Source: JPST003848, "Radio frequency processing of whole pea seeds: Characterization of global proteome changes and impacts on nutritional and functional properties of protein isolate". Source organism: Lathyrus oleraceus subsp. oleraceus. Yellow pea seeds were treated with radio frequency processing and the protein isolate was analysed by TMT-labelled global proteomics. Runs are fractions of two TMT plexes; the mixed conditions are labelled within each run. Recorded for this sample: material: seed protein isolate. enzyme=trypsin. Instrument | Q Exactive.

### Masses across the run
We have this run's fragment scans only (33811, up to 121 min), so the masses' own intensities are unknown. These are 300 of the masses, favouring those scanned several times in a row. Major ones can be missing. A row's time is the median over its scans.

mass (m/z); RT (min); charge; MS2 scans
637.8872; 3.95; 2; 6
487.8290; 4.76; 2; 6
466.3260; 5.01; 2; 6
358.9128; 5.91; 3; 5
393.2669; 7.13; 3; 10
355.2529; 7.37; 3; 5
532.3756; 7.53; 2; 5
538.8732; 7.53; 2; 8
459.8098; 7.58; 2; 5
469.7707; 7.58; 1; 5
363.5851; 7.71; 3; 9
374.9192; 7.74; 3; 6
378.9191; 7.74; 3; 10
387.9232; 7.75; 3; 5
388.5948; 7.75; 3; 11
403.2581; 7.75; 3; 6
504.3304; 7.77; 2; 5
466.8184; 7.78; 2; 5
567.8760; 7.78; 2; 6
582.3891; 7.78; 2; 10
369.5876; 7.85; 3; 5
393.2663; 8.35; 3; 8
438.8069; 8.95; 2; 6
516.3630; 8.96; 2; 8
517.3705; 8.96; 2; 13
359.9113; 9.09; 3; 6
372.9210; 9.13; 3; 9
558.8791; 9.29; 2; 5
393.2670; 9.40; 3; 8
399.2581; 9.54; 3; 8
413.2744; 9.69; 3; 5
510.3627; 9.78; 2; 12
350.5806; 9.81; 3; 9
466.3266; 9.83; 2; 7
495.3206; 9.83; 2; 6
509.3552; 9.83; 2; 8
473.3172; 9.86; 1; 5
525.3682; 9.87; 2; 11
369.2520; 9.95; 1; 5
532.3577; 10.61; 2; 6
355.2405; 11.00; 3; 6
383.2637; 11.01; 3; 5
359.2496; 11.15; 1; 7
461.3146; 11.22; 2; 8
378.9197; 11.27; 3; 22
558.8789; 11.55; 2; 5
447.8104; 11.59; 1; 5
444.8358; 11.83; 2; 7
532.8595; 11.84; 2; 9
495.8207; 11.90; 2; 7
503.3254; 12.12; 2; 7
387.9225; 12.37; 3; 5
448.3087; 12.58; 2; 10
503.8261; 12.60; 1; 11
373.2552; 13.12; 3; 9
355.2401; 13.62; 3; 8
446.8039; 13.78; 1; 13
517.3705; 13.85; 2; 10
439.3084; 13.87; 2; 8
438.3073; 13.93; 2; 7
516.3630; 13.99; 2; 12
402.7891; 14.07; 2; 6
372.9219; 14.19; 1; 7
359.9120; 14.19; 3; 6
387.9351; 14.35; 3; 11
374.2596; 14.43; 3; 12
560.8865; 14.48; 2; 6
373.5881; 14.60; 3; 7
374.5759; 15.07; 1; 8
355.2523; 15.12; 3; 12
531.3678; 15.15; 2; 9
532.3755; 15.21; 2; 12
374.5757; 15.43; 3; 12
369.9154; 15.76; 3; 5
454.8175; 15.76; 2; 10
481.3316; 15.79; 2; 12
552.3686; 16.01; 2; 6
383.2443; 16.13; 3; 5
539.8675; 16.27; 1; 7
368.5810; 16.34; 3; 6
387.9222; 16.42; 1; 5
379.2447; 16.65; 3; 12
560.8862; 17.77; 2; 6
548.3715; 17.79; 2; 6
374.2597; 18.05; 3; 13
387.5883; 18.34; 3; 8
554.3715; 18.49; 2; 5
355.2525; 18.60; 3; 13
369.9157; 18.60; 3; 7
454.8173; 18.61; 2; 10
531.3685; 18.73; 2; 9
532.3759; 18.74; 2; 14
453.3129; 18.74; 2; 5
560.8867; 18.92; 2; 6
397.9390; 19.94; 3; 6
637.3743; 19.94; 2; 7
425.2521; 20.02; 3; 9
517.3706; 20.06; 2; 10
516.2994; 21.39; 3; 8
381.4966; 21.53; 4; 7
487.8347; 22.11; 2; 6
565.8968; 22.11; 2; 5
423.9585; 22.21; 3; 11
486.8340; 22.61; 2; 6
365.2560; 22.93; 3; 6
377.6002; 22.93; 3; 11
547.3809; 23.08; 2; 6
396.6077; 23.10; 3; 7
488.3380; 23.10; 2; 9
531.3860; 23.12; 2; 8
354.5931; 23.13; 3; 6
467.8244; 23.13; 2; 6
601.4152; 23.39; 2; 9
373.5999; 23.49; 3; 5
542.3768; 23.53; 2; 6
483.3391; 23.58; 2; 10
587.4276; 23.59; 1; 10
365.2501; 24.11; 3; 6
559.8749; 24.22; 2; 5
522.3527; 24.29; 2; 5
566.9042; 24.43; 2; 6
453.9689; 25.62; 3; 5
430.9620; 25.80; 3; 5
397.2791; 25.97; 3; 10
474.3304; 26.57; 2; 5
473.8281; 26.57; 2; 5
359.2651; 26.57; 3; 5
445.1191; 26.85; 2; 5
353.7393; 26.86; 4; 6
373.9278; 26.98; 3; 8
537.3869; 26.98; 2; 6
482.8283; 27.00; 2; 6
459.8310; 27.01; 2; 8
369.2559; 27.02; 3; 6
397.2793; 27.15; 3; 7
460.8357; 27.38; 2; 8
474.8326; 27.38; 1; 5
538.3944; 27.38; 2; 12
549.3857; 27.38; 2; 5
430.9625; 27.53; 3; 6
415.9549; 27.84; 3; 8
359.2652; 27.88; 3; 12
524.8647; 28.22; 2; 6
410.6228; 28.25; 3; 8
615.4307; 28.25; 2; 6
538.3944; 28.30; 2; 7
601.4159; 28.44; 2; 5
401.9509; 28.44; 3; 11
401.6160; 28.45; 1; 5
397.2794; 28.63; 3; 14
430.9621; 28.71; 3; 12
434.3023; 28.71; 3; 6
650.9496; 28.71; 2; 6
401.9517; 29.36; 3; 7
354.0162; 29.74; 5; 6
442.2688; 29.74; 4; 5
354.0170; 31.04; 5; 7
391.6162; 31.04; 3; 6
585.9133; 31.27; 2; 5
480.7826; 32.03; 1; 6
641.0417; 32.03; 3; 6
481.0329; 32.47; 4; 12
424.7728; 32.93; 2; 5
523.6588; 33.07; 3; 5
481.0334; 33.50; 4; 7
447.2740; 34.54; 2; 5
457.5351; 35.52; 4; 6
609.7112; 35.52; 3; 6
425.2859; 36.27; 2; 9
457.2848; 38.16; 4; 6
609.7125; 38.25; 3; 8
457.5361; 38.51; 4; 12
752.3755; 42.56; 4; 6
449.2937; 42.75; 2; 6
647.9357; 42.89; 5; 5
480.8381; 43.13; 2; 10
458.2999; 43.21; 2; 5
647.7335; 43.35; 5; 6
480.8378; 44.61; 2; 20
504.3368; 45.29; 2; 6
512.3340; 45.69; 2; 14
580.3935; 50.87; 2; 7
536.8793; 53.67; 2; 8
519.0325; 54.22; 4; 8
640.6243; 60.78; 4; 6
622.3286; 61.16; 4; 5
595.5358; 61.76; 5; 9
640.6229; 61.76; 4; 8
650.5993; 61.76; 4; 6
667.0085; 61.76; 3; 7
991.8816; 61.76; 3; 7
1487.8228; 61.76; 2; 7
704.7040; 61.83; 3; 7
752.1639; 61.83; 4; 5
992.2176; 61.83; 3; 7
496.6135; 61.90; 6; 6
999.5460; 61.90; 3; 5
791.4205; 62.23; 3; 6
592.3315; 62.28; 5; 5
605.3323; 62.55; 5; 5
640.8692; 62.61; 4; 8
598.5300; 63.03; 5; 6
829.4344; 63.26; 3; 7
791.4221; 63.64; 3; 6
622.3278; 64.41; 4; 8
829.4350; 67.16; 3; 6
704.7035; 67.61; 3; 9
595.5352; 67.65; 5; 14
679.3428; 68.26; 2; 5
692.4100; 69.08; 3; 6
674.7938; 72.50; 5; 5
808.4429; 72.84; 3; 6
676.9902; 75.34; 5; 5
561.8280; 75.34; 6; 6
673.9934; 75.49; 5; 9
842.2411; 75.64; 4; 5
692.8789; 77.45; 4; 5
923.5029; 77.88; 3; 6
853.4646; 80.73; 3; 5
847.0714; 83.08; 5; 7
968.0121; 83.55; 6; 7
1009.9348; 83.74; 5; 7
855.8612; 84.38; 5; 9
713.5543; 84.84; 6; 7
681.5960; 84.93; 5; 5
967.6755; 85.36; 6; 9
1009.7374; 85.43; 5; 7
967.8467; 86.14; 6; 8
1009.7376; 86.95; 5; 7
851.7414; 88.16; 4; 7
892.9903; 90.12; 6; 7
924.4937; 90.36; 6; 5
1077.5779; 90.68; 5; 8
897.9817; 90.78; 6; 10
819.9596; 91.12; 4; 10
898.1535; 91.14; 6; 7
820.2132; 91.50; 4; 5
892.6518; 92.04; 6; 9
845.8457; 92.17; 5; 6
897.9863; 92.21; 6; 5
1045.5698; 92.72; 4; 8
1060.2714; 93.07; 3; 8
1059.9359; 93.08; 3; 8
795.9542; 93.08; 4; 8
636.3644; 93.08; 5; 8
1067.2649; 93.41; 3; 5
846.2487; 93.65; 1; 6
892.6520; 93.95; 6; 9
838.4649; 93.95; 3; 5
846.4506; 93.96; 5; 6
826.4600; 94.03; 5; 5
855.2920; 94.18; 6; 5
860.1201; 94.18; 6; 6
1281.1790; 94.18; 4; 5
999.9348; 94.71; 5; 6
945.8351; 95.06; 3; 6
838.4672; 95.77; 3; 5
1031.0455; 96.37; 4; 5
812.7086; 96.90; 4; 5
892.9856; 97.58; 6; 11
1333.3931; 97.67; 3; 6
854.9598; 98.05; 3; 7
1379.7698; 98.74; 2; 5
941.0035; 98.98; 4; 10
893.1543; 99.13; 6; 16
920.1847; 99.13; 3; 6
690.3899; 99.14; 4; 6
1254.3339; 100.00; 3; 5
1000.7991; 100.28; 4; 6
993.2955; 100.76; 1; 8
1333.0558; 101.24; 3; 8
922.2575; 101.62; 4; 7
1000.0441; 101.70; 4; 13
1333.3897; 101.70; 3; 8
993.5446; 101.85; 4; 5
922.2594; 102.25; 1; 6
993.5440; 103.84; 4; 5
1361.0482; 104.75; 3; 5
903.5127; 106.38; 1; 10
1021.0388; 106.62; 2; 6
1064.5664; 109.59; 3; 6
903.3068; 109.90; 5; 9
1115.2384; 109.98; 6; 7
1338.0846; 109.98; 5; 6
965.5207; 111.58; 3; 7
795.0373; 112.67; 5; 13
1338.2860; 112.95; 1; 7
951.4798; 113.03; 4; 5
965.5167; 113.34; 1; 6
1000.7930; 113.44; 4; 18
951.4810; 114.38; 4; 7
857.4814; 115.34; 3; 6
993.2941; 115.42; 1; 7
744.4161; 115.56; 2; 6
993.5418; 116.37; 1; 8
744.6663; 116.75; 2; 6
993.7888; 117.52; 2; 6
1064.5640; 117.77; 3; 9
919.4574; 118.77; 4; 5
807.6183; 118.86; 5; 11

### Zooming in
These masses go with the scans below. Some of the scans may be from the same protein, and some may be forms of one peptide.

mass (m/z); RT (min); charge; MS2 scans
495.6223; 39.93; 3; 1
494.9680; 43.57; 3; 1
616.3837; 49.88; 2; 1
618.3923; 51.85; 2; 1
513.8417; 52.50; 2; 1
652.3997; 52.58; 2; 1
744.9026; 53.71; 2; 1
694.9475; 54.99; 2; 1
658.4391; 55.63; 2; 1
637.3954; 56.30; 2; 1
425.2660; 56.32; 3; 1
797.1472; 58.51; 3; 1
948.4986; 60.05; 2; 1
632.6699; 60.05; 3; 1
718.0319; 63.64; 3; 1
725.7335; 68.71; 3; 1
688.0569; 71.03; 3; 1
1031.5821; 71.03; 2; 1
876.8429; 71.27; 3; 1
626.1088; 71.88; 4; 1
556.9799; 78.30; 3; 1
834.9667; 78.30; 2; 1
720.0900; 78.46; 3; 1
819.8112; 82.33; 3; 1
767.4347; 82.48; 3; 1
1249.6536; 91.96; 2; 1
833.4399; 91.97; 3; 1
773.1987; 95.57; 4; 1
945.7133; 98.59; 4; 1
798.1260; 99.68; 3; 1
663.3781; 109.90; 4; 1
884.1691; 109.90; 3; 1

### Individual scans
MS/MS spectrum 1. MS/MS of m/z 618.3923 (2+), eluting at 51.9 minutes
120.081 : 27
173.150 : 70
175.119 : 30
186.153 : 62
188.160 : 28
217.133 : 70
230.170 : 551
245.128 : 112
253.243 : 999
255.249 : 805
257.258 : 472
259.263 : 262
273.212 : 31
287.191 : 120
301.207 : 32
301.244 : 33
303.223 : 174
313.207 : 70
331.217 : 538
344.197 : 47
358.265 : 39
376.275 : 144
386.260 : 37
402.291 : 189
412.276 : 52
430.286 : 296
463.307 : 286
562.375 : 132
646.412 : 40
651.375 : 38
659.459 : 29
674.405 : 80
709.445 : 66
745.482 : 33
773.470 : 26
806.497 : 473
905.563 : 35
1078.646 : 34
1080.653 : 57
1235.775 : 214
Assignment: (+229.16)-TVPFVSK(+229.16) - 0.99
Source protein: Carbamoyl phosphate synthase arginine-specific large chain, chloroplastic (KIW84_057661, A0A9D5AP59)
What each peak is: 120.081 immonium F, 230.170 tag ion, 303.223 a1, 331.217 b1, 344.197 int. VPF, 358.265 y1-H2O, 376.275 y1, 402.291 a2, 412.276 b2-H2O, 430.286 b2, 463.307 y2, 562.375 y3, 646.412 a4, 674.405 b4, 709.445 y4, 745.482 a5, 773.470 b5, 806.497 y5, 905.563 y6, 1235.775 precursor

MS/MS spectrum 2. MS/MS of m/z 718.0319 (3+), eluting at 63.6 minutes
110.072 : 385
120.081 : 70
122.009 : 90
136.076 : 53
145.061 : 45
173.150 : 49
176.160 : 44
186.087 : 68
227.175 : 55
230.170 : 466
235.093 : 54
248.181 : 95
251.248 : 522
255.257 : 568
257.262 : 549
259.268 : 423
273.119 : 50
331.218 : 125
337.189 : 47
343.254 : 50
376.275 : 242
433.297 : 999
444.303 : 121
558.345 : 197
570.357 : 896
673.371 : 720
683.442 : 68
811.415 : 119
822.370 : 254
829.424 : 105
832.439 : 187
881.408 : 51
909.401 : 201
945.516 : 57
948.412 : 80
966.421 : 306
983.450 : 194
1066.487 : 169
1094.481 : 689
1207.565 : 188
Assignment: [+229.1629]-TLNDC[+45.9877]SGQLIC[+45.9877]IHGK[+229.1629] - 0.90
Source protein: Kiwellin (KIW84_057746, A0A9D5ANB6)
What each peak is: 110.072 immonium H, 145.061 int. SG, 186.087 int. GQ, 227.175 int. LI, 230.170 tag ion, 273.119 int. SGQ, 331.218 b1, 376.275 y1, 433.297 y2, 444.303 b2, 558.345 b3, 570.357 y3, 673.371 b4, 683.442 y4, 822.370 b5, 832.439 y5, 881.408 a6, 909.401 b6, 945.516 y6, 948.412 b7-H2O, 966.421 b7, 1066.487 a8, 1094.481 b8, 1207.565 b9

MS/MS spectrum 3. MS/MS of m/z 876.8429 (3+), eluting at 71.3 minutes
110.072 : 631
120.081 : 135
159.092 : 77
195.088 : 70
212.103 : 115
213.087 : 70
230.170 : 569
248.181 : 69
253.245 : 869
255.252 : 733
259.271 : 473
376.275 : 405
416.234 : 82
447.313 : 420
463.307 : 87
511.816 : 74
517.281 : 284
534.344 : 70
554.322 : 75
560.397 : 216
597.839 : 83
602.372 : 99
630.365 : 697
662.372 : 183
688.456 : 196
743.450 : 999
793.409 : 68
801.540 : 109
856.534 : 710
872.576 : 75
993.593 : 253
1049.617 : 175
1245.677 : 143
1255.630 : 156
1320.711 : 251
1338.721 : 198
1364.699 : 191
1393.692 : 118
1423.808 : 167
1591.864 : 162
Assignment: (+229.16)-GETLLIHGGSSGIGTFAIQIAK(+229.16) - 0.99
Source protein: Enoyl reductase (ER) domain-containing protein (KIW84_015518, A0A9D5BR15)
What each peak is: 110.072 immonium H, 120.081 immonium F, 195.088 int. HG, 230.170 tag ion, 376.275 y1, 416.234 b2, 447.313 y2, 517.281 b3, 554.322 b9++, 560.397 y3, 597.839 b10++, 602.372 a4, 630.365 b4, 688.456 y4, 743.450 b5, 801.540 y5, 856.534 b6, 872.576 y6, 993.593 b7, 1320.711 b12-H2O, 1338.721 b12, 1591.864 b15-H2O

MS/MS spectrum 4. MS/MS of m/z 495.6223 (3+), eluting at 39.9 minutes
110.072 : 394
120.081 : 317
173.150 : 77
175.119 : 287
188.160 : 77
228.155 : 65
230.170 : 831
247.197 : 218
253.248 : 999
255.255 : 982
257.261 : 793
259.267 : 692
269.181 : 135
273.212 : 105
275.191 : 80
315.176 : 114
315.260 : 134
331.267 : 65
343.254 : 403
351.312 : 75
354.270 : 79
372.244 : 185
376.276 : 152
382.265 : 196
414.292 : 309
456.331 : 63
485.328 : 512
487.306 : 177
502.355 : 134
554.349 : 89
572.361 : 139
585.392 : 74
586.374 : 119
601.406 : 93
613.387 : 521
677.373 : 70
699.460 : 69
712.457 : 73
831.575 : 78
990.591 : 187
Assignment: (+229.16)-LAAQVFQPSHR at M+2 - 0.99
Source protein: PP2A regulatory subunit TAP46 (KIW84_052367, A0A9D5AET3)
What each peak is: 110.072 immonium H, 120.081 immonium F, 175.119 y1, 230.170 tag ion, 315.260 a1, 343.254 b1, 414.292 b2, 485.328 b3, 585.392 a4, 613.387 b4, 712.457 b5

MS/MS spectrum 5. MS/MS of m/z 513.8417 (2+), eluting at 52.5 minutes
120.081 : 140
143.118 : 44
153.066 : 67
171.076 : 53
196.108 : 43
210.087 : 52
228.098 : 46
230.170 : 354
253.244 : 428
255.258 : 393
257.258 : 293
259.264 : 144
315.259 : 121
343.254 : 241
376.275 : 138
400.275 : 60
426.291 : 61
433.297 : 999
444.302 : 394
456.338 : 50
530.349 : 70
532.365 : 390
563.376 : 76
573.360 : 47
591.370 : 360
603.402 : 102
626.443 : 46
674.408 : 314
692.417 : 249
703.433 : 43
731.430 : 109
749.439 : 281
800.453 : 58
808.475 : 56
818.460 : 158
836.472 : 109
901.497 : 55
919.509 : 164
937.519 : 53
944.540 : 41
Assignment: none found
Several fragments fit a peptide of similar m/z: (+229.16)-ITFTGSTAVGK(+229.16) (3+, m/z 513.98): 376.275 y1, 433.297 y2, 444.302 b2, 532.365 y3, 591.370 b3, 603.402 y4, 692.417 b4, 749.439 b5, 836.472 b6, 937.519 b7

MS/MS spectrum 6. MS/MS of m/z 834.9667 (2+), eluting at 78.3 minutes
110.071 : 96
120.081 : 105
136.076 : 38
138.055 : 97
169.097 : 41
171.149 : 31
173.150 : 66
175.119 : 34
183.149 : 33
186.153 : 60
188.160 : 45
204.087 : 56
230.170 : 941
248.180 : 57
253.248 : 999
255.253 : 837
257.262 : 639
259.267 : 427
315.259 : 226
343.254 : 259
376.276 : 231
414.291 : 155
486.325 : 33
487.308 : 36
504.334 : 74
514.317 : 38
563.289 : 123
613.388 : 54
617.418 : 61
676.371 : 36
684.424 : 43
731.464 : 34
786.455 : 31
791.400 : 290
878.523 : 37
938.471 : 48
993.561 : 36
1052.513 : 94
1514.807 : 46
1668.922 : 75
Assignment: [+229.1629]-IAC[+45.9877]LDFNLQK[+229.1629] - 0.90
Source protein: T-complex protein 1 subunit alpha (KIW84_071694, A0A9D4VIY4)
What each peak is: 120.081 immonium F, 230.170 tag ion, 315.259 a1, 343.254 b1, 376.276 y1, 414.291 b2, 486.325 y2-H2O, 487.308 y2-NH3, 504.334 y2, 563.289 b3, 617.418 y3, 676.371 b4, 731.464 y4, 791.400 b5, 878.523 y5, 938.471 b6, 993.561 y6, 1052.513 b7, 1668.922 precursor

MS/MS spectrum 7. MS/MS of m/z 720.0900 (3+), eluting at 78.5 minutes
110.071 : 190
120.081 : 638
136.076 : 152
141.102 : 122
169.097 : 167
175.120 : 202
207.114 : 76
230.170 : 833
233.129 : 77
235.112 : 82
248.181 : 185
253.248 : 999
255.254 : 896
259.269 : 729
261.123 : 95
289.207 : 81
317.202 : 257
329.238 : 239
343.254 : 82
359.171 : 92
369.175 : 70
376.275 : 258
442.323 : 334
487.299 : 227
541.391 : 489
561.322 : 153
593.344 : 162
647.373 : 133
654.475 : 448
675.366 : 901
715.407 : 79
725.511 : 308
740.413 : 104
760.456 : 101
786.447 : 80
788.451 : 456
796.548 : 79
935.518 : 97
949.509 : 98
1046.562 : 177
Assignment: (+229.16)-VLVLAATNTPYALDQAIR - 0.99
Source protein: Protein SUPPRESSOR OF K(+) TRANSPORT GROWTH DEFT 1 (KIW84_057191, A0A9D4X0B8)
What each peak is: 136.076 immonium Y, 175.120 y1, 230.170 tag ion, 329.238 b1, 442.323 b2, 487.299 y4, 541.391 b3, 654.475 b4, 715.407 y6, 725.511 b5, 786.447 y7, 796.548 b6, 949.509 y8, 1046.562 y9

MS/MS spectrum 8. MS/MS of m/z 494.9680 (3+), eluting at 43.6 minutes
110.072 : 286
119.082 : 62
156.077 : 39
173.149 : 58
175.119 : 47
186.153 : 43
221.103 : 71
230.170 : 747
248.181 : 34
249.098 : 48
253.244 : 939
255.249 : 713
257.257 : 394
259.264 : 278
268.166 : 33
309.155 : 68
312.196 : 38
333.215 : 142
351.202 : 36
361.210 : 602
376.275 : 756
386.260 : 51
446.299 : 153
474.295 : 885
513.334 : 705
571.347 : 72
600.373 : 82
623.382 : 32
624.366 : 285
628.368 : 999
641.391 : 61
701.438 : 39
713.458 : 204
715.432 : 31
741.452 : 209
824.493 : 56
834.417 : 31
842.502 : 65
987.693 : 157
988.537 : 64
Assignment: none found

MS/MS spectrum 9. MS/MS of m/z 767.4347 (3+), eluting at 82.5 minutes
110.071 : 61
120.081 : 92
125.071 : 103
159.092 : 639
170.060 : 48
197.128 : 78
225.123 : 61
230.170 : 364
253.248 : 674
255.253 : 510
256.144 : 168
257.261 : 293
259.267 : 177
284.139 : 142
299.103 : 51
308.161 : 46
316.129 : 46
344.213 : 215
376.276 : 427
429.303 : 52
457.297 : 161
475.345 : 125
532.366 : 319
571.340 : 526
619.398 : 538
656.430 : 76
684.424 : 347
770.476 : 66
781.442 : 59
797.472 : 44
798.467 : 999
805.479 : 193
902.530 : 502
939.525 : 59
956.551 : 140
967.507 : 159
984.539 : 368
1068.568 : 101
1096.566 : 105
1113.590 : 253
Assignment: (+229.16)-NLNLNWELTAPWSGVK(+229.16) - 0.99
Source protein: soluble epoxide hydrolase (KIW84_030578, A0A9D4XT00)
What each peak is: 159.092 immonium W, 230.170 tag ion, 256.144 int. PW-CO, 284.139 int. PW, 316.129 int. WE, 344.213 b1, 376.276 y1, 429.303 a2, 457.297 b2, 475.345 y2, 532.366 y3, 571.340 b3, 619.398 y4, 656.430 a4, 684.424 b4, 770.476 a5, 781.442 b5-NH3, 798.467 b5, 805.479 y5, 902.530 y6, 956.551 a6, 984.539 b6, 1096.566 b7-NH3, 1113.590 b7

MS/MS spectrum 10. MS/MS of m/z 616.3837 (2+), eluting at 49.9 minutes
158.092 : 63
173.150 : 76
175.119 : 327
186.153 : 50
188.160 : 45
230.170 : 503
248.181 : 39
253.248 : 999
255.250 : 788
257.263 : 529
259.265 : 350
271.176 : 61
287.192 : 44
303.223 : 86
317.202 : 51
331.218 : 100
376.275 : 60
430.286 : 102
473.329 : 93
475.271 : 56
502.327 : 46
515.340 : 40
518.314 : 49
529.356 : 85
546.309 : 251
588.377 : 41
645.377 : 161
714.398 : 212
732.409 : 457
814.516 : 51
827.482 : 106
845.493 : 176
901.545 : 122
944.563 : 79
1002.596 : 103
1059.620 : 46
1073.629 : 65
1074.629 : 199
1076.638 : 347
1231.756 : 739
Assignment: (+229.16)-TSGAVSLVLR - 0.99
Source protein: T-complex protein 1 subunit alpha (KIW84_071694, A0A9D4VIY4)
What each peak is: 158.092 y1-NH3, 175.119 y1, 230.170 tag ion, 271.176 y2-NH3, 303.223 a1, 331.218 b1, 475.271 b3, 518.314 a4, 546.309 b4, 645.377 b5, 714.398 b6-H2O, 732.409 b6, 814.516 y8, 827.482 b7-H2O, 845.493 b7, 901.545 y9, 944.563 b8, 1231.756 precursor

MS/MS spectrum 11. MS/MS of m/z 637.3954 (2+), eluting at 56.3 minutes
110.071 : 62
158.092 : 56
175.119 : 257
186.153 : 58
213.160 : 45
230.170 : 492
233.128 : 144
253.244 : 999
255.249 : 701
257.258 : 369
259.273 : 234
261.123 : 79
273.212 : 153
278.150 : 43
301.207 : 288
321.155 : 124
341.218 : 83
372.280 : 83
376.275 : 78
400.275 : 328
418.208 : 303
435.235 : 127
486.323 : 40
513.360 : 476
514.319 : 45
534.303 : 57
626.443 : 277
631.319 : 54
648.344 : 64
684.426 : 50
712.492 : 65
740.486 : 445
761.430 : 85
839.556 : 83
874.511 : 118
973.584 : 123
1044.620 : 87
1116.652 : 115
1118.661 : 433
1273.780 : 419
Assignment: (+229.16)-AVLINVPYR - 0.99
Source protein: 40S ribosomal protein S7 (KIW84_011020, A0A9D4YMG3)
What each peak is: 158.092 y1-NH3, 175.119 y1, 213.160 int. VL, 230.170 tag ion, 233.128 int. PY-CO, 261.123 int. PY, 273.212 a1, 301.207 b1, 321.155 y2-NH3, 341.218 int. LIN, 372.280 a2, 400.275 b2, 418.208 y3-NH3, 435.235 y3, 513.360 b3, 534.303 y4, 626.443 b4, 631.319 y5-NH3, 648.344 y5, 712.492 a5, 740.486 b5, 761.430 y6, 839.556 b6, 874.511 y7, 973.584 y8, 1273.780 precursor

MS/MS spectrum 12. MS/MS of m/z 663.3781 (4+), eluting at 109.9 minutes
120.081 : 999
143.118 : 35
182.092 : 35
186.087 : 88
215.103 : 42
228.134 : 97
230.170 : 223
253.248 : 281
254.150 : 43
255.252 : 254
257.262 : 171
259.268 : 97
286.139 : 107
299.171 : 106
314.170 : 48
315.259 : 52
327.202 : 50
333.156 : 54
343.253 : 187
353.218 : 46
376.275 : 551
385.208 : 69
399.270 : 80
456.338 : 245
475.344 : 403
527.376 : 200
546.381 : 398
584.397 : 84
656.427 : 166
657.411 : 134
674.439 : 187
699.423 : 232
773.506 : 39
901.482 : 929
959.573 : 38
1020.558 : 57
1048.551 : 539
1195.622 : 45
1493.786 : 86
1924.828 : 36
Assignment: (+229.16)-LIAGDSDFFANLVVDAVQAVK(+229.16) - 0.99
Source protein: T-complex protein 1 subunit alpha (KIW84_071694, A0A9D4VIY4)
What each peak is: 120.081 immonium F, 186.087 int. AN, 215.103 int. VD, 228.134 int. NL, 230.170 tag ion, 286.139 int. VDA, 299.171 int. ANL, 314.170 int. VVD, 315.259 a1, 327.202 int. NLV, 333.156 int. FAN, 343.253 b1, 376.275 y1, 385.208 int. VVDA, 456.338 b2, 475.344 y2, 527.376 b3, 546.381 y3, 584.397 b4, 656.427 y4-H2O, 657.411 y4-NH3, 674.439 y4, 699.423 b5, 773.506 y5, 901.482 b7, 959.573 y7, 1020.558 a8, 1048.551 b8, 1195.622 b9, 1493.786 b12

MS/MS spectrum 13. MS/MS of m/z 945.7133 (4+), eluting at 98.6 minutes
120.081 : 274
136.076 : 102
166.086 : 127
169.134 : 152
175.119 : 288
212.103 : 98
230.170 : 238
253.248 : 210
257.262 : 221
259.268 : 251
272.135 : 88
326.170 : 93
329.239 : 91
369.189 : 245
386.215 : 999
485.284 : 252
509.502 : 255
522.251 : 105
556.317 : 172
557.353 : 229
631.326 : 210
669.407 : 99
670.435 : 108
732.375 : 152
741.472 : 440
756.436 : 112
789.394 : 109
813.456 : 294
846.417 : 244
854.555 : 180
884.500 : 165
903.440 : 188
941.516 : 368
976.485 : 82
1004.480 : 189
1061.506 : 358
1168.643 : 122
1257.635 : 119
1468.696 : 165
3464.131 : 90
Assignment: (+229.16)-ESGQTGGGTGPVNNMGLEMLSSMFGGLGAGSLAVPNR - 0.99
Source protein: Uncharacterized protein (KIW84_043158, A0A9D4XEX7)
What each peak is: 120.081 immonium F, 175.119 y1, 212.103 int. PN, 230.170 tag ion, 272.135 y2-NH3, 369.189 y3-NH3, 386.215 y3, 485.284 y4, 556.317 y5, 631.326 b4, 669.407 y6, 732.375 b5, 756.436 y7, 789.394 b6, 813.456 y8, 846.417 b7, 884.500 y9, 903.440 b8, 941.516 y10, 976.485 a9, 1004.480 b9, 1061.506 b10, 1168.643 y13, 1257.635 b12, 1468.696 b14-NH3

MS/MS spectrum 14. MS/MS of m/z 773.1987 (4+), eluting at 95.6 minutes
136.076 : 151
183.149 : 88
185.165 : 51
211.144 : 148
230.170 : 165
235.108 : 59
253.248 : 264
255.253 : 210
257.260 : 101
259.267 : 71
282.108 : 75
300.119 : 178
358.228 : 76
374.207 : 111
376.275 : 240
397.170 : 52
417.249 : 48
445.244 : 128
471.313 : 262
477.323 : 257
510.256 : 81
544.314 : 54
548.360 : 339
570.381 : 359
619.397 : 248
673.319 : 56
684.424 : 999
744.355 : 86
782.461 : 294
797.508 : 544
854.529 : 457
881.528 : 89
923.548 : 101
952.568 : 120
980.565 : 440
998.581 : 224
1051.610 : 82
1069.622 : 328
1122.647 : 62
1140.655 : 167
Assignment: (+229.16)-GAIVNIGSGAAIVIPSDPLYAVYAATK(+229.16) - 0.99
Source protein: Very-long-chain 3-oxoacyl-CoA reductase 1 (KIW84_052811, A0A9D4WR45)
What each peak is: 136.076 immonium Y, 183.149 int. IP-CO, 211.144 int. IP, 230.170 tag ion, 235.108 int. YA, 282.108 int. PSD-H2O, 300.119 int. PSD, 358.228 b2, 374.207 int. PLY, 376.275 y1, 397.170 int. PSDP, 445.244 int. PLYA, 471.313 b3, 477.323 y2, 510.256 int. PSDPL, 544.314 int. PLYAV, 548.360 y3, 570.381 b4, 619.397 y4, 673.319 int. PSDPLY, 684.424 b5, 782.461 y5, 797.508 b6, 854.529 b7, 881.528 y6, 923.548 b8-H2O, 952.568 y7, 980.565 b9-H2O, 998.581 b9, 1051.610 b10-H2O, 1069.622 b10, 1122.647 b11-H2O, 1140.655 b11

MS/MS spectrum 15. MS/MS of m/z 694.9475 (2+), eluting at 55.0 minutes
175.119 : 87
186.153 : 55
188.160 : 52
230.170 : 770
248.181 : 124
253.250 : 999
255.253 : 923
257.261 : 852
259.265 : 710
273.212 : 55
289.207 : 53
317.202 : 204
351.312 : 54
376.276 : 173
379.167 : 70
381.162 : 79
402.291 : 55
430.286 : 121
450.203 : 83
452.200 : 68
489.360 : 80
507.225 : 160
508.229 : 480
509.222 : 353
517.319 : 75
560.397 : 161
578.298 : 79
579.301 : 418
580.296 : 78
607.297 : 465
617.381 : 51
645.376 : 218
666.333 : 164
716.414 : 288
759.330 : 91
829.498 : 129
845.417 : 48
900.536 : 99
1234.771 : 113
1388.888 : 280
Assignment: (+229.16)-SLSQAIALK(+229.16) - 0.99
Source protein: adenylate kinase (KIW84_074714, A0A9D4VTI4)
What each peak is: 230.170 tag ion, 289.207 a1, 317.202 b1, 376.276 y1, 402.291 a2, 430.286 b2, 489.360 y2, 517.319 b3, 560.397 y3, 617.381 a4, 645.376 b4, 716.414 b5, 829.498 b6, 900.536 b7, 1388.888 precursor

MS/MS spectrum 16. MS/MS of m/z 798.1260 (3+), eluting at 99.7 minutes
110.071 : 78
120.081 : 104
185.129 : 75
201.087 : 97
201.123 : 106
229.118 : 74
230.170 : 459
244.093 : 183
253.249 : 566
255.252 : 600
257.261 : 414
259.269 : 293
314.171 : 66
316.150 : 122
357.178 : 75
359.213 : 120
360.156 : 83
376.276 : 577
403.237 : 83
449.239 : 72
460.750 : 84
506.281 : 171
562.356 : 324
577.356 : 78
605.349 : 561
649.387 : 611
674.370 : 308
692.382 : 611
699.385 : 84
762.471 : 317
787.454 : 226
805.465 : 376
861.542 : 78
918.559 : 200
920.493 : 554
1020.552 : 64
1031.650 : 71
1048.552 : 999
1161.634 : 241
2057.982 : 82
Assignment: (+229.16)-EFVSLDQLAELGVLSWK(+229.16) - 0.99
Source protein: Acireductone dioxygenase (KIW84_065540, A0A9D4WFT0)
What each peak is: 120.081 immonium F, 185.129 int. LA, 201.087 int. AE, 201.123 int. SL, 229.118 int. LD, 230.170 tag ion, 244.093 int. DQ, 314.171 int. LAE, 316.150 int. SLD, 357.178 int. LDQ, 359.213 b1, 376.276 y1, 506.281 b2, 562.356 y2, 577.356 a3, 605.349 b3, 649.387 y3, 674.370 b4-H2O, 692.382 b4, 762.471 y4, 787.454 b5-H2O, 805.465 b5, 861.542 y5, 918.559 y6, 920.493 b6, 1020.552 a7, 1031.650 y7, 1048.552 b7, 1161.634 b8

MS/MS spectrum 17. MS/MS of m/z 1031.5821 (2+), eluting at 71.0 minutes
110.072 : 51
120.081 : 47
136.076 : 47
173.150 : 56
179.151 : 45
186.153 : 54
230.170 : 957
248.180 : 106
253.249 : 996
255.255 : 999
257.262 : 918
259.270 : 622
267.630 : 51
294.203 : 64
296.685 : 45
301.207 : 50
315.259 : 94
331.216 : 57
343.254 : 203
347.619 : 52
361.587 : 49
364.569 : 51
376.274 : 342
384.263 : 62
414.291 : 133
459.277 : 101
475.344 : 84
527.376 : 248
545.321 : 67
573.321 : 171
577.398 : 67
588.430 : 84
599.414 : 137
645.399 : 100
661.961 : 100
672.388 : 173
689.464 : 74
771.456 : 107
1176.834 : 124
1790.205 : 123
Assignment: [+229.1629]-TQNVVAC[+45.9877]QAVANIVK[+229.1629] - 0.90
Source protein: T-complex protein 1 subunit alpha (KIW84_071694, A0A9D4VIY4)
What each peak is: 230.170 tag ion, 331.216 b1, 376.274 y1, 459.277 b2, 475.344 y2, 545.321 a3, 573.321 b3, 588.430 y3, 672.388 b4, 771.456 b5

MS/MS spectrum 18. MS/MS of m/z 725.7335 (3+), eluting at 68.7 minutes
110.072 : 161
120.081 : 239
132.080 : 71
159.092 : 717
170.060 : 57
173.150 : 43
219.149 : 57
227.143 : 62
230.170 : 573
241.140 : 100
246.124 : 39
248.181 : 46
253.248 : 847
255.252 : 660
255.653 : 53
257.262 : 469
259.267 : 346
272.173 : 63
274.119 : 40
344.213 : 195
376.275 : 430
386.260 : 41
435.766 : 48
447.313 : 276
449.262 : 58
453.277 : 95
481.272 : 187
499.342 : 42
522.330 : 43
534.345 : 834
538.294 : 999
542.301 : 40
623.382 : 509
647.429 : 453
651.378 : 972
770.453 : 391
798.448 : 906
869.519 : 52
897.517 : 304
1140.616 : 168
Assignment: (+229.16)-NHGIFVWGDSWISAK(+229.16) - 0.99
Source protein: Class II aldolase/adducin N-terminal domain-containing protein (KIW84_056792, A0A9D4X1G3)
What each peak is: 110.072 immonium H, 120.081 immonium F, 159.092 immonium W, 230.170 tag ion, 241.140 b2++, 246.124 int. SW-CO, 274.119 int. SW, 344.213 b1, 376.275 y1, 447.313 y2, 449.262 b6++, 453.277 a2, 481.272 b2, 534.345 y3, 538.294 b3, 542.301 b7++, 623.382 a4, 647.429 y4, 651.378 b4, 770.453 a5, 798.448 b5, 869.519 a6, 897.517 b6, 1140.616 b8

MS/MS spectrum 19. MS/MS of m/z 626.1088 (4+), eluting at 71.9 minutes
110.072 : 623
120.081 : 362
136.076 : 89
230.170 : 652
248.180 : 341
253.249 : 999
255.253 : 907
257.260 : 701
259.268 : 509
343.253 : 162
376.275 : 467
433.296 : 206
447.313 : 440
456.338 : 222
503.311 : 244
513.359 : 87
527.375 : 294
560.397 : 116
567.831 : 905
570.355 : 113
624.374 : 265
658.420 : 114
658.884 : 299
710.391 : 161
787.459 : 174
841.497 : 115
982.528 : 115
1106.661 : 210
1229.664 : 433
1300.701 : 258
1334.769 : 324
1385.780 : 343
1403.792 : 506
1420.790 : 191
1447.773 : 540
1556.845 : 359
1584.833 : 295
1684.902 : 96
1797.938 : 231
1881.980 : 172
Assignment: (+229.16)-LLAMEQLLIQHPEWHGK(+229.16) - 0.99
Source protein: alpha,alpha-trehalose-phosphate synthase (UDP-forming) (KIW84_070252, A0A9D4VFK7)
What each peak is: 110.072 immonium H, 230.170 tag ion, 343.253 b1, 376.275 y1, 433.296 y2, 456.338 b2, 527.375 b3, 570.355 y3, 658.420 b4, 787.459 b5, 982.528 y6

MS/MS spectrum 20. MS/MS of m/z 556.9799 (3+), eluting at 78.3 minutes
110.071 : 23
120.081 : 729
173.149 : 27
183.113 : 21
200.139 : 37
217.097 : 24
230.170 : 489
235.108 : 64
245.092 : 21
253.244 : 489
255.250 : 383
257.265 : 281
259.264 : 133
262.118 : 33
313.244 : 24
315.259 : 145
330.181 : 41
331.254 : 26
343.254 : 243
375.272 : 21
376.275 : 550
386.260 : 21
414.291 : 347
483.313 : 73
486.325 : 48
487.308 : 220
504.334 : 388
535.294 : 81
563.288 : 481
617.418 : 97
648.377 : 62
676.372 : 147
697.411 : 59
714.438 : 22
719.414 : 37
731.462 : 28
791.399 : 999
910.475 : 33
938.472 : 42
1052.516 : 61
The same neutral mass as scan 6, at another charge and at about the same time. Recurring here: that scan's b4, b5, b6, b7, y1, y2, y3 and y4.
Assignment: [+229.1629]-IAC[+45.9877]LDFNLQK[+229.1629] - 0.90
Source protein: T-complex protein 1 subunit alpha (KIW84_071694, A0A9D4VIY4)
What each peak is: 120.081 immonium F, 230.170 tag ion, 262.118 int. FN, 315.259 a1, 343.254 b1, 376.275 y1, 414.291 b2, 486.325 y2-H2O, 487.308 y2-NH3, 504.334 y2, 535.294 a3, 563.288 b3, 617.418 y3, 648.377 a4, 676.372 b4, 714.438 y4-NH3, 731.462 y4, 791.399 b5, 910.475 a6, 938.472 b6, 1052.516 b7

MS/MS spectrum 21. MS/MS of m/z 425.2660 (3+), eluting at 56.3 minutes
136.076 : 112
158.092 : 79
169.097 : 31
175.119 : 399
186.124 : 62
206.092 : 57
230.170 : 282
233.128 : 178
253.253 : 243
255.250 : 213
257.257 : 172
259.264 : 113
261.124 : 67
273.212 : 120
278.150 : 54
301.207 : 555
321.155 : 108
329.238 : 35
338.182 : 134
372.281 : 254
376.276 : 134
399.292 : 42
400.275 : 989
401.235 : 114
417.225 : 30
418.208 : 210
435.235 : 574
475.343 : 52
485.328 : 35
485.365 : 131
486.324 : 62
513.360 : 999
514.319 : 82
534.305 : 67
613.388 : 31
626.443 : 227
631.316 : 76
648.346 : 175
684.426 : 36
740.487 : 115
Same neutral mass as scan 11, at another charge and at about the same time. Shared peaks include that scan's b2, b3, b4, b5, y1, y3, y4 and y5.
Assignment: (+229.16)-AVLINVPYR - 0.99
Source protein: 40S ribosomal protein S7 (KIW84_011020, A0A9D4YMG3)
What each peak is: 136.076 immonium Y, 158.092 y1-NH3, 175.119 y1, 230.170 tag ion, 233.128 int. PY-CO, 261.124 int. PY, 273.212 a1, 301.207 b1, 321.155 y2-NH3, 338.182 y2, 372.281 a2, 400.275 b2, 417.225 y3-H2O, 418.208 y3-NH3, 435.235 y3, 485.365 a3, 513.360 b3, 534.305 y4, 626.443 b4, 631.316 y5-NH3, 648.346 y5, 740.487 b5

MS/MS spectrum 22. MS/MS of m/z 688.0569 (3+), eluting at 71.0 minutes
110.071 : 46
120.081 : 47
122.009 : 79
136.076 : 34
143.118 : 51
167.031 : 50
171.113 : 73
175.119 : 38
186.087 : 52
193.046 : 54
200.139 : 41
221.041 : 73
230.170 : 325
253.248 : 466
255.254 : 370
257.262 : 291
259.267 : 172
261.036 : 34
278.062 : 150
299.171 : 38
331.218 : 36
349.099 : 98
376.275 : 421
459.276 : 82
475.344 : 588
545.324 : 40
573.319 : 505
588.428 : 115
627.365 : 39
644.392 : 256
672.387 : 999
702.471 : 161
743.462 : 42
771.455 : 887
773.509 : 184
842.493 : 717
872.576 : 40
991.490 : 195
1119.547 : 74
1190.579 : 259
The same neutral mass as scan 17, in a different charge state and at about the same time. Shared peaks include that scan's b1, b2, b3, b4, b5, y1, y2 and y3.
Assignment: [+229.1629]-TQNVVAC[+45.9877]QAVANIVK[+229.1629] - 0.90
Source protein: T-complex protein 1 subunit alpha (KIW84_071694, A0A9D4VIY4)
What each peak is: 143.118 int. VA-CO, 171.113 int. VA, 186.087 int. AN, 193.046 int. AC[+45.9877]-CO, 221.041 int. AC[+45.9877], 230.170 tag ion, 278.062 int. C[+45.9877]Q, 299.171 int. QAV, 331.218 b1, 349.099 int. AC[+45.9877]Q, 376.275 y1, 459.276 b2, 475.344 y2, 545.324 a3, 573.319 b3, 588.428 y3, 644.392 a4, 672.387 b4, 702.471 y4, 743.462 a5, 771.455 b5, 773.509 y5, 842.493 b6, 872.576 y6, 991.490 b7, 1119.547 b8, 1190.579 b9

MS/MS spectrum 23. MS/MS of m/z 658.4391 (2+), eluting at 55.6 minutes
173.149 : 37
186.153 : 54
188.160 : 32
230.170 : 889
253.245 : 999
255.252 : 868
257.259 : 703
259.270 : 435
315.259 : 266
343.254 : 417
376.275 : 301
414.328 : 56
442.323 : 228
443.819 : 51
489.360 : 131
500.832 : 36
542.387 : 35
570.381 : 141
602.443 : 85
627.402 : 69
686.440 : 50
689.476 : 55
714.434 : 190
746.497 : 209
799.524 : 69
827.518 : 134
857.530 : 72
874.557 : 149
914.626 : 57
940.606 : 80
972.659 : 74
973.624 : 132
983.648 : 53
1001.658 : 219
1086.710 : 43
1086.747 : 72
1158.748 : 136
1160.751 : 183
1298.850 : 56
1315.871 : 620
Assignment: (+229.16)-LVQGSLLK(+229.16) - 0.99
Source protein: Proliferating cell nuclear antigen (PCNA, O82134)
What each peak is: 230.170 tag ion, 315.259 a1, 343.254 b1, 376.275 y1, 414.328 a2, 442.323 b2, 489.360 y2, 542.387 a3, 570.381 b3, 602.443 y3, 627.402 b4, 686.440 a5, 689.476 y4, 714.434 b5, 746.497 y5, 799.524 a6, 827.518 b6, 857.530 y6-NH3, 874.557 y6, 940.606 b7, 973.624 y7, 1315.871 precursor

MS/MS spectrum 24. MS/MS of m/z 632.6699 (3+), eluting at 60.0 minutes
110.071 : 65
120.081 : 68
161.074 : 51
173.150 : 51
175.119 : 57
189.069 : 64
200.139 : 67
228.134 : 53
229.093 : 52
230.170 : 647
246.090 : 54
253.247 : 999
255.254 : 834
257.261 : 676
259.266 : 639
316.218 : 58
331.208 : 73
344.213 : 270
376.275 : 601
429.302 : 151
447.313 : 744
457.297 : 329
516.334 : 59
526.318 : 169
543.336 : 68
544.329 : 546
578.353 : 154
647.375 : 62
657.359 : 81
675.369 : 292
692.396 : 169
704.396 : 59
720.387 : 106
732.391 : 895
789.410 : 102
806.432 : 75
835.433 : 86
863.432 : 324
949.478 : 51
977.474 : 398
Assignment: (+229.16)-NLSMGMNLNNMAK(+229.16) - 0.99
Source protein: Proliferating cell nuclear antigen (PCNA, O82134)
What each peak is: 161.074 int. MG-CO, 189.069 int. MG, 200.139 int. NL-CO, 228.134 int. NL, 229.093 int. NN, 230.170 tag ion, 246.090 int. MN, 316.218 a1, 344.213 b1, 376.275 y1, 429.302 a2, 447.313 y2, 457.297 b2, 516.334 a3, 526.318 b3-H2O, 544.329 b3, 578.353 y3, 647.375 a4, 657.359 b4-H2O, 675.369 b4, 692.396 y4, 704.396 a5, 732.391 b5, 789.410 y5-NH3, 806.432 y5, 835.433 a6, 863.432 b6, 949.478 a7, 977.474 b7

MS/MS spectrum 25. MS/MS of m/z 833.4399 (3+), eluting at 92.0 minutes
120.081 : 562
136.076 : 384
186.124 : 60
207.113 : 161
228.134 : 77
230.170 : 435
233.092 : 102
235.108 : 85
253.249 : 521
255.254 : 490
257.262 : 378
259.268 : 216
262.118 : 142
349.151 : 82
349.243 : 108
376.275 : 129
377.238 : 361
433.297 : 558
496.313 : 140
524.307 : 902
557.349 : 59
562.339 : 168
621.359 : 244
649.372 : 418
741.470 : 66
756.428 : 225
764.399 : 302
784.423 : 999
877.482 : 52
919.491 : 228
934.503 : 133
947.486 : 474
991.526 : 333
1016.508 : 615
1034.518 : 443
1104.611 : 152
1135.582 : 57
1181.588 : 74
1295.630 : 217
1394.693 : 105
Assignment: (+229.16)-FFPYYSFNVLGGLDSEGK(+229.16) - 0.99
Source protein: Proteasome subunit beta (KIW84_057504, A0A9D4X3D1)
What each peak is: 120.081 immonium F, 136.076 immonium Y, 207.113 int. SF-CO, 228.134 int. LGG, 230.170 tag ion, 235.108 int. SF, 262.118 int. FN, 349.151 int. SFN, 349.243 a1, 376.275 y1, 377.238 b1, 433.297 y2, 496.313 a2, 524.307 b2, 562.339 y3, 621.359 b3, 649.372 y4, 756.428 a4, 764.399 y5, 784.423 b4, 877.482 y6, 919.491 a5, 934.503 y7, 947.486 b5, 991.526 y8, 1016.508 b6-H2O, 1034.518 b6, 1104.611 y9, 1181.588 b7, 1295.630 b8, 1394.693 b9

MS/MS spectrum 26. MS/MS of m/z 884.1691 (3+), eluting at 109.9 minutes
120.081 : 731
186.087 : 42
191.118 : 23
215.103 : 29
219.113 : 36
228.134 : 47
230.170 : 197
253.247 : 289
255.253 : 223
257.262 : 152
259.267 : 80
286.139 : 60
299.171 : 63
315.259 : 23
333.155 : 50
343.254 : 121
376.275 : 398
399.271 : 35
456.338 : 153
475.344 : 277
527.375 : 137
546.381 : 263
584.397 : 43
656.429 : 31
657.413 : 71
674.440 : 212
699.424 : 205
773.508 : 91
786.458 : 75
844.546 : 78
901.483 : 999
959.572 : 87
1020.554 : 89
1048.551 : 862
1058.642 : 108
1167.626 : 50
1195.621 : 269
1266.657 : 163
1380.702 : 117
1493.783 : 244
Same neutral mass as scan 12, at another charge and at about the same time. The peaks in common include that scan's b9, b12, y1, y2, y3, y4, y5 and y7.
Assignment: (+229.16)-LIAGDSDFFANLVVDAVQAVK(+229.16) - 0.99
Source protein: T-complex protein 1 subunit alpha (KIW84_071694, A0A9D4VIY4)
What each peak is: 120.081 immonium F, 186.087 int. AN, 191.118 int. FA-CO, 215.103 int. VD, 219.113 int. FA, 228.134 int. NL, 230.170 tag ion, 286.139 int. VDA, 299.171 int. ANL, 315.259 a1, 333.155 int. FAN, 343.254 b1, 376.275 y1, 456.338 b2, 475.344 y2, 527.375 b3, 546.381 y3, 584.397 b4, 656.429 y4-H2O, 657.413 y4-NH3, 674.440 y4, 699.424 b5, 773.508 y5, 786.458 b6, 844.546 y6, 901.483 b7, 959.572 y7, 1020.554 a8, 1048.551 b8, 1058.642 y8, 1167.626 a9, 1195.621 b9, 1266.657 b10, 1380.702 b11, 1493.783 b12

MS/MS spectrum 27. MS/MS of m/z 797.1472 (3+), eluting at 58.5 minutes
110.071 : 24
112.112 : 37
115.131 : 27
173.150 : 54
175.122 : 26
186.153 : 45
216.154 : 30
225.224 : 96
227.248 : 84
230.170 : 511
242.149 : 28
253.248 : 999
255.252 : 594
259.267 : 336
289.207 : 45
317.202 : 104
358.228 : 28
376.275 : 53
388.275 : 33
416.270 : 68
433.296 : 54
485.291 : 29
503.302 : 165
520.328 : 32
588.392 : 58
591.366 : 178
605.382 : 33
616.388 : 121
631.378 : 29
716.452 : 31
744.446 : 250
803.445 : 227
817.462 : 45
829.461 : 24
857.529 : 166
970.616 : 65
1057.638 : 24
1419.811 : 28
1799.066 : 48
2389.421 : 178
Assignment: (+229.16)-SVSLQLISATK(+229.16)PDASGK(+229.16) - 0.75; alternatively another sequence or form - 0.25
What each peak is: 230.170 tag ion, 289.207 a1, 317.202 b1, 376.275 y1, 388.275 a2, 416.270 b2, 433.296 y2, 485.291 b3-H2O, 503.302 b3, 520.328 y3, 588.392 a4, 591.366 y4, 616.388 b4, 631.378 y8++, 716.452 a5, 744.446 b5, 803.445 y6, 857.529 b6, 970.616 b7, 1057.638 b8, 1419.811 y10, 1799.066 b13, 2389.421 precursor

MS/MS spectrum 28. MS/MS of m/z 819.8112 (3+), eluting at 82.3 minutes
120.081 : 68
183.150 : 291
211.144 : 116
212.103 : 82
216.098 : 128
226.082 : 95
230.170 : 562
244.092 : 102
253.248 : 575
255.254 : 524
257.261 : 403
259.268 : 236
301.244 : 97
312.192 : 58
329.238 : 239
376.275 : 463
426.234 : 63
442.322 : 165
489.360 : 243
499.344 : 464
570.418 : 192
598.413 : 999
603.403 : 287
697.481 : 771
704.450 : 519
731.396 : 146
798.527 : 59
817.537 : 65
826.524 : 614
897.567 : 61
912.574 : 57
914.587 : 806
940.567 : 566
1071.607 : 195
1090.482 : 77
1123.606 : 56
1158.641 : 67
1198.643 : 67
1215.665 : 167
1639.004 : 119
Assignment: (+229.16)-VLGVVENMSGLSQPITNLK(+229.16) - 0.99
Source protein: Cytosolic Fe-S cluster assembly factor NBP35 (NBP35, A0A9D5A310)
What each peak is: 183.150 int. PI-CO, 211.144 int. PI, 216.098 int. SQ, 226.082 int. EN-H2O, 230.170 tag ion, 244.092 int. EN, 301.244 a1, 312.192 int. PIT, 329.238 b1, 376.275 y1, 426.234 int. LSQP, 442.322 b2, 489.360 y2, 499.344 b3, 570.418 a4, 598.413 b4, 603.403 y3, 697.481 b5, 704.450 y4, 798.527 a6, 817.537 y5, 826.524 b6, 897.567 y6-NH3, 912.574 a7, 914.587 y6, 940.567 b7, 1071.607 b8, 1158.641 b9, 1198.643 b10-NH3, 1215.665 b10

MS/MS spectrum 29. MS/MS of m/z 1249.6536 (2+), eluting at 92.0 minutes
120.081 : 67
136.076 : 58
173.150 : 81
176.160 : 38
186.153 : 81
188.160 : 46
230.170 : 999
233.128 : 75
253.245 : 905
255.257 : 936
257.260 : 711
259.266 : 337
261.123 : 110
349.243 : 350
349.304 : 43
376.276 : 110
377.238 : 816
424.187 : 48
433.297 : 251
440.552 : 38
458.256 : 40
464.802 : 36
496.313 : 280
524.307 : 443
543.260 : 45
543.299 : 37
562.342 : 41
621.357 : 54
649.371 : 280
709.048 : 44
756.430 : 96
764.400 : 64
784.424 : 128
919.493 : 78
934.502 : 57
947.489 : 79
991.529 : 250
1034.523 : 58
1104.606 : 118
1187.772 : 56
The same neutral mass as scan 25, at another charge and at about the same time. The peaks in common include scan 25's y1, y2, y3, y4, y5, y7, y8 and y9.
Assignment: (+229.16)-FFPYYSFNVLGGLDSEGK(+229.16) - 0.99
Source protein: Proteasome subunit beta (KIW84_057504, A0A9D4X3D1)
What each peak is: 120.081 immonium F, 136.076 immonium Y, 230.170 tag ion, 233.128 int. PY-CO, 261.123 int. PY, 349.243 a1, 376.276 y1, 377.238 b1, 424.187 int. PYY, 433.297 y2, 496.313 a2, 524.307 b2, 562.342 y3, 621.357 b3, 649.371 y4, 756.430 a4, 764.400 y5, 784.424 b4, 919.493 a5, 934.502 y7, 947.489 b5, 991.529 y8, 1034.523 b6, 1104.606 y9

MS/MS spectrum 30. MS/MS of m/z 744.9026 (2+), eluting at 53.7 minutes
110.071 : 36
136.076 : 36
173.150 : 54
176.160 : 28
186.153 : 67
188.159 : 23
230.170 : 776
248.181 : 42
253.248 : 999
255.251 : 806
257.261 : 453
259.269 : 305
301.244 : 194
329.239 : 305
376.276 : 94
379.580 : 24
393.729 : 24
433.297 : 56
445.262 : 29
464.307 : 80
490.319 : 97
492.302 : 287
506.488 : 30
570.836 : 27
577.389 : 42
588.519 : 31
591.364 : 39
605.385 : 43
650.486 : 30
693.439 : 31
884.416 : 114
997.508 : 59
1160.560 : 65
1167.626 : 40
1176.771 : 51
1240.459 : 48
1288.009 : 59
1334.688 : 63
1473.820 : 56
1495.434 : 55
Assignment: [+229.1629]-VYIGSC[+45.9877]TGGK[+229.1629] - 0.90
Source protein: 3-isopropylmalate dehydratase large subunit (KIW84_063459, A0A9D4W7R0)
What each peak is: 136.076 immonium Y, 230.170 tag ion, 301.244 a1, 329.239 b1, 376.276 y1, 433.297 y2, 464.307 a2, 490.319 y3, 492.302 b2, 577.389 a3, 591.364 y4, 605.385 b3, 884.416 y7, 997.508 y8, 1160.560 y9

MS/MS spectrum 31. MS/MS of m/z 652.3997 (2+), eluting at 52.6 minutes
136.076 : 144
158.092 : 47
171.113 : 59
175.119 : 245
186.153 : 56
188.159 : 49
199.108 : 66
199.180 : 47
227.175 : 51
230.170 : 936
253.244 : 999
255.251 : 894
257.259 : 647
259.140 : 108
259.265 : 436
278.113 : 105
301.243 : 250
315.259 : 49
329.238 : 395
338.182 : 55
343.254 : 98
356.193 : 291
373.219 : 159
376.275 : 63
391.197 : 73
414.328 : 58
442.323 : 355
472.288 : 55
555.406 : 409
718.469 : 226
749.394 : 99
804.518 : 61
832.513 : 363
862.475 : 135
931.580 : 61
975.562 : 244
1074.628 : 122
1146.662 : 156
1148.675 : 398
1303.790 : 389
Assignment: (+229.16)-VIIYNVPTR - 0.99
Source protein: 4-hydroxy-tetrahydrodipicolinate synthase (KIW84_044989, A0A9D4XHV2)
What each peak is: 136.076 immonium Y, 158.092 y1-NH3, 175.119 y1, 230.170 tag ion, 259.140 y2-NH3, 301.243 a1, 329.238 b1, 356.193 y3-NH3, 373.219 y3, 391.197 int. IYN, 414.328 a2, 442.323 b2, 472.288 y4, 555.406 b3, 718.469 b4, 749.394 y6, 804.518 a5, 832.513 b5, 862.475 y7, 931.580 b6, 975.562 y8, 1303.790 precursor

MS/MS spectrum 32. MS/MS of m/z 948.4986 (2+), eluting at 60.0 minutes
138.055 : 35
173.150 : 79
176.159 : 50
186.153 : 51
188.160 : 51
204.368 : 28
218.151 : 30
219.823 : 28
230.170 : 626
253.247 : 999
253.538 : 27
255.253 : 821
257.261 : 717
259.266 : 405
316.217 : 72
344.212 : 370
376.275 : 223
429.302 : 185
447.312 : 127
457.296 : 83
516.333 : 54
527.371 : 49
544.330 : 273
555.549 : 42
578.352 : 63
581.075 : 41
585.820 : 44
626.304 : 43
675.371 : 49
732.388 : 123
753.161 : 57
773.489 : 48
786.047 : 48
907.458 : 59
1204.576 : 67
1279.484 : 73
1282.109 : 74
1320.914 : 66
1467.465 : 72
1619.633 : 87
The same neutral mass as scan 24, in a different charge state and at about the same time. Shared peaks include scan 24's b1, b2, b3, b4, b5, y1, y2 and y3.
Assignment: (+229.16)-NLSMGMNLNNMAK(+229.16) - 0.99
Source protein: Proliferating cell nuclear antigen (PCNA, O82134)
What each peak is: 230.170 tag ion, 316.217 a1, 344.212 b1, 376.275 y1, 429.302 a2, 447.312 y2, 457.296 b2, 516.333 a3, 544.330 b3, 578.352 y3, 675.371 b4, 732.388 b5

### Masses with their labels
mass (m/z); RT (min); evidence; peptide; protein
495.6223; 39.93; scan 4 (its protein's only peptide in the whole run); (+229.16)-LAAQVFQPSHR at M+2; PP2A regulatory subunit TAP46 (A0A9D5AET3) (rests on one peptide)
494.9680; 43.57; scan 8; unknown; -
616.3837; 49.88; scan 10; (+229.16)-TSGAVSLVLR; T-complex protein 1 subunit alpha (A0A9D4VIY4)
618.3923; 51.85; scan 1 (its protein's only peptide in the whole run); (+229.16)-TVPFVSK(+229.16); Carbamoyl phosphate synthase arginine-specific large chain, chloroplastic (A0A9D5AP59) (rests on one peptide)
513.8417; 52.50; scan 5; unknown; -
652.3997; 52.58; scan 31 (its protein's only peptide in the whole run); (+229.16)-VIIYNVPTR; 4-hydroxy-tetrahydrodipicolinate synthase (A0A9D4XHV2) (rests on one peptide)
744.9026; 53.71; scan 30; [+229.1629]-VYIGSC[+45.9877]TGGK[+229.1629]; 3-isopropylmalate dehydratase large subunit (A0A9D4W7R0)
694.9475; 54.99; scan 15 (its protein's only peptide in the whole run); (+229.16)-SLSQAIALK(+229.16); adenylate kinase (A0A9D4VTI4) (rests on one peptide)
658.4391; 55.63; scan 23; (+229.16)-LVQGSLLK(+229.16); PCNA
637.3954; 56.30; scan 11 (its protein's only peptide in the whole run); (+229.16)-AVLINVPYR; 40S ribosomal protein S7 (A0A9D4YMG3) (rests on one peptide)
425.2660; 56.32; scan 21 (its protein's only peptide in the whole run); (+229.16)-AVLINVPYR; 40S ribosomal protein S7 (A0A9D4YMG3) (rests on one peptide)
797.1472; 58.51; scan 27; (+229.16)-SVSLQLISATK(+229.16)PDASGK(+229.16) (uncertain); -
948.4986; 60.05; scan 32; (+229.16)-NLSMGMNLNNMAK(+229.16); PCNA
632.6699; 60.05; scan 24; (+229.16)-NLSMGMNLNNMAK(+229.16); PCNA
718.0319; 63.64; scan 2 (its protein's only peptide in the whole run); [+229.1629]-TLNDC[+45.9877]SGQLIC[+45.9877]IHGK[+229.1629]; Kiwellin (A0A9D5ANB6) (rests on one peptide)
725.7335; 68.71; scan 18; (+229.16)-NHGIFVWGDSWISAK(+229.16); Class II aldolase/adducin N-terminal domain-containing protein (A0A9D4X1G3)
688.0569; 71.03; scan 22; [+229.1629]-TQNVVAC[+45.9877]QAVANIVK[+229.1629]; T-complex protein 1 subunit alpha (A0A9D4VIY4)
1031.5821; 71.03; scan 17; [+229.1629]-TQNVVAC[+45.9877]QAVANIVK[+229.1629]; T-complex protein 1 subunit alpha (A0A9D4VIY4)
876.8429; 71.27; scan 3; (+229.16)-GETLLIHGGSSGIGTFAIQIAK(+229.16); Enoyl reductase (ER) domain-containing protein (A0A9D5BR15)
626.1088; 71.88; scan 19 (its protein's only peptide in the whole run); (+229.16)-LLAMEQLLIQHPEWHGK(+229.16); alpha,alpha-trehalose-phosphate synthase (UDP-forming) (A0A9D4VFK7) (rests on one peptide)
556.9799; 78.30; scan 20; [+229.1629]-IAC[+45.9877]LDFNLQK[+229.1629]; T-complex protein 1 subunit alpha (A0A9D4VIY4)
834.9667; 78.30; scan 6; [+229.1629]-IAC[+45.9877]LDFNLQK[+229.1629]; T-complex protein 1 subunit alpha (A0A9D4VIY4)
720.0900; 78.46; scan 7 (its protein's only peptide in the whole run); (+229.16)-VLVLAATNTPYALDQAIR; Protein SUPPRESSOR OF K(+) TRANSPORT GROWTH DEFT 1 (A0A9D4X0B8) (rests on one peptide)
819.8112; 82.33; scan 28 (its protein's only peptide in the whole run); (+229.16)-VLGVVENMSGLSQPITNLK(+229.16); NBP35 (rests on one peptide)
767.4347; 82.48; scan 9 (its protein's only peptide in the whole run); (+229.16)-NLNLNWELTAPWSGVK(+229.16); soluble epoxide hydrolase (A0A9D4XT00) (rests on one peptide)
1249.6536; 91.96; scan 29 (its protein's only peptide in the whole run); (+229.16)-FFPYYSFNVLGGLDSEGK(+229.16); Proteasome subunit beta (A0A9D4X3D1) (rests on one peptide)
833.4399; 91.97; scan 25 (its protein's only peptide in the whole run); (+229.16)-FFPYYSFNVLGGLDSEGK(+229.16); Proteasome subunit beta (A0A9D4X3D1) (rests on one peptide)
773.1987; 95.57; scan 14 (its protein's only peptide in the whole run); (+229.16)-GAIVNIGSGAAIVIPSDPLYAVYAATK(+229.16); Very-long-chain 3-oxoacyl-CoA reductase 1 (A0A9D4WR45) (rests on one peptide)
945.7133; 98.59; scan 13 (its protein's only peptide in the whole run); (+229.16)-ESGQTGGGTGPVNNMGLEMLSSMFGGLGAGSLAVPNR; Uncharacterized protein (A0A9D4XEX7) (rests on one peptide)
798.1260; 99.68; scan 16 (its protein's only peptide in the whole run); (+229.16)-EFVSLDQLAELGVLSWK(+229.16); Acireductone dioxygenase (A0A9D4WFT0) (rests on one peptide)
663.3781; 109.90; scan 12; (+229.16)-LIAGDSDFFANLVVDAVQAVK(+229.16); T-complex protein 1 subunit alpha (A0A9D4VIY4)
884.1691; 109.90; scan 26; (+229.16)-LIAGDSDFFANLVVDAVQAVK(+229.16); T-complex protein 1 subunit alpha (A0A9D4VIY4)

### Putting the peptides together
- Scans 6, 10, 12, 17, 20, 22 and 26: 4 peptides of T-complex protein 1 subunit alpha (KIW84_071694, A0A9D4VIY4). These scans cover residues 22-36, 163-183, 237-246 and 372-381 of its 544 residues.
- Scans 23, 24 and 32: 2 peptides of Proliferating cell nuclear antigen (PCNA, O82134). These scans cover residues 6-13 and 65-77 of its 266 residues.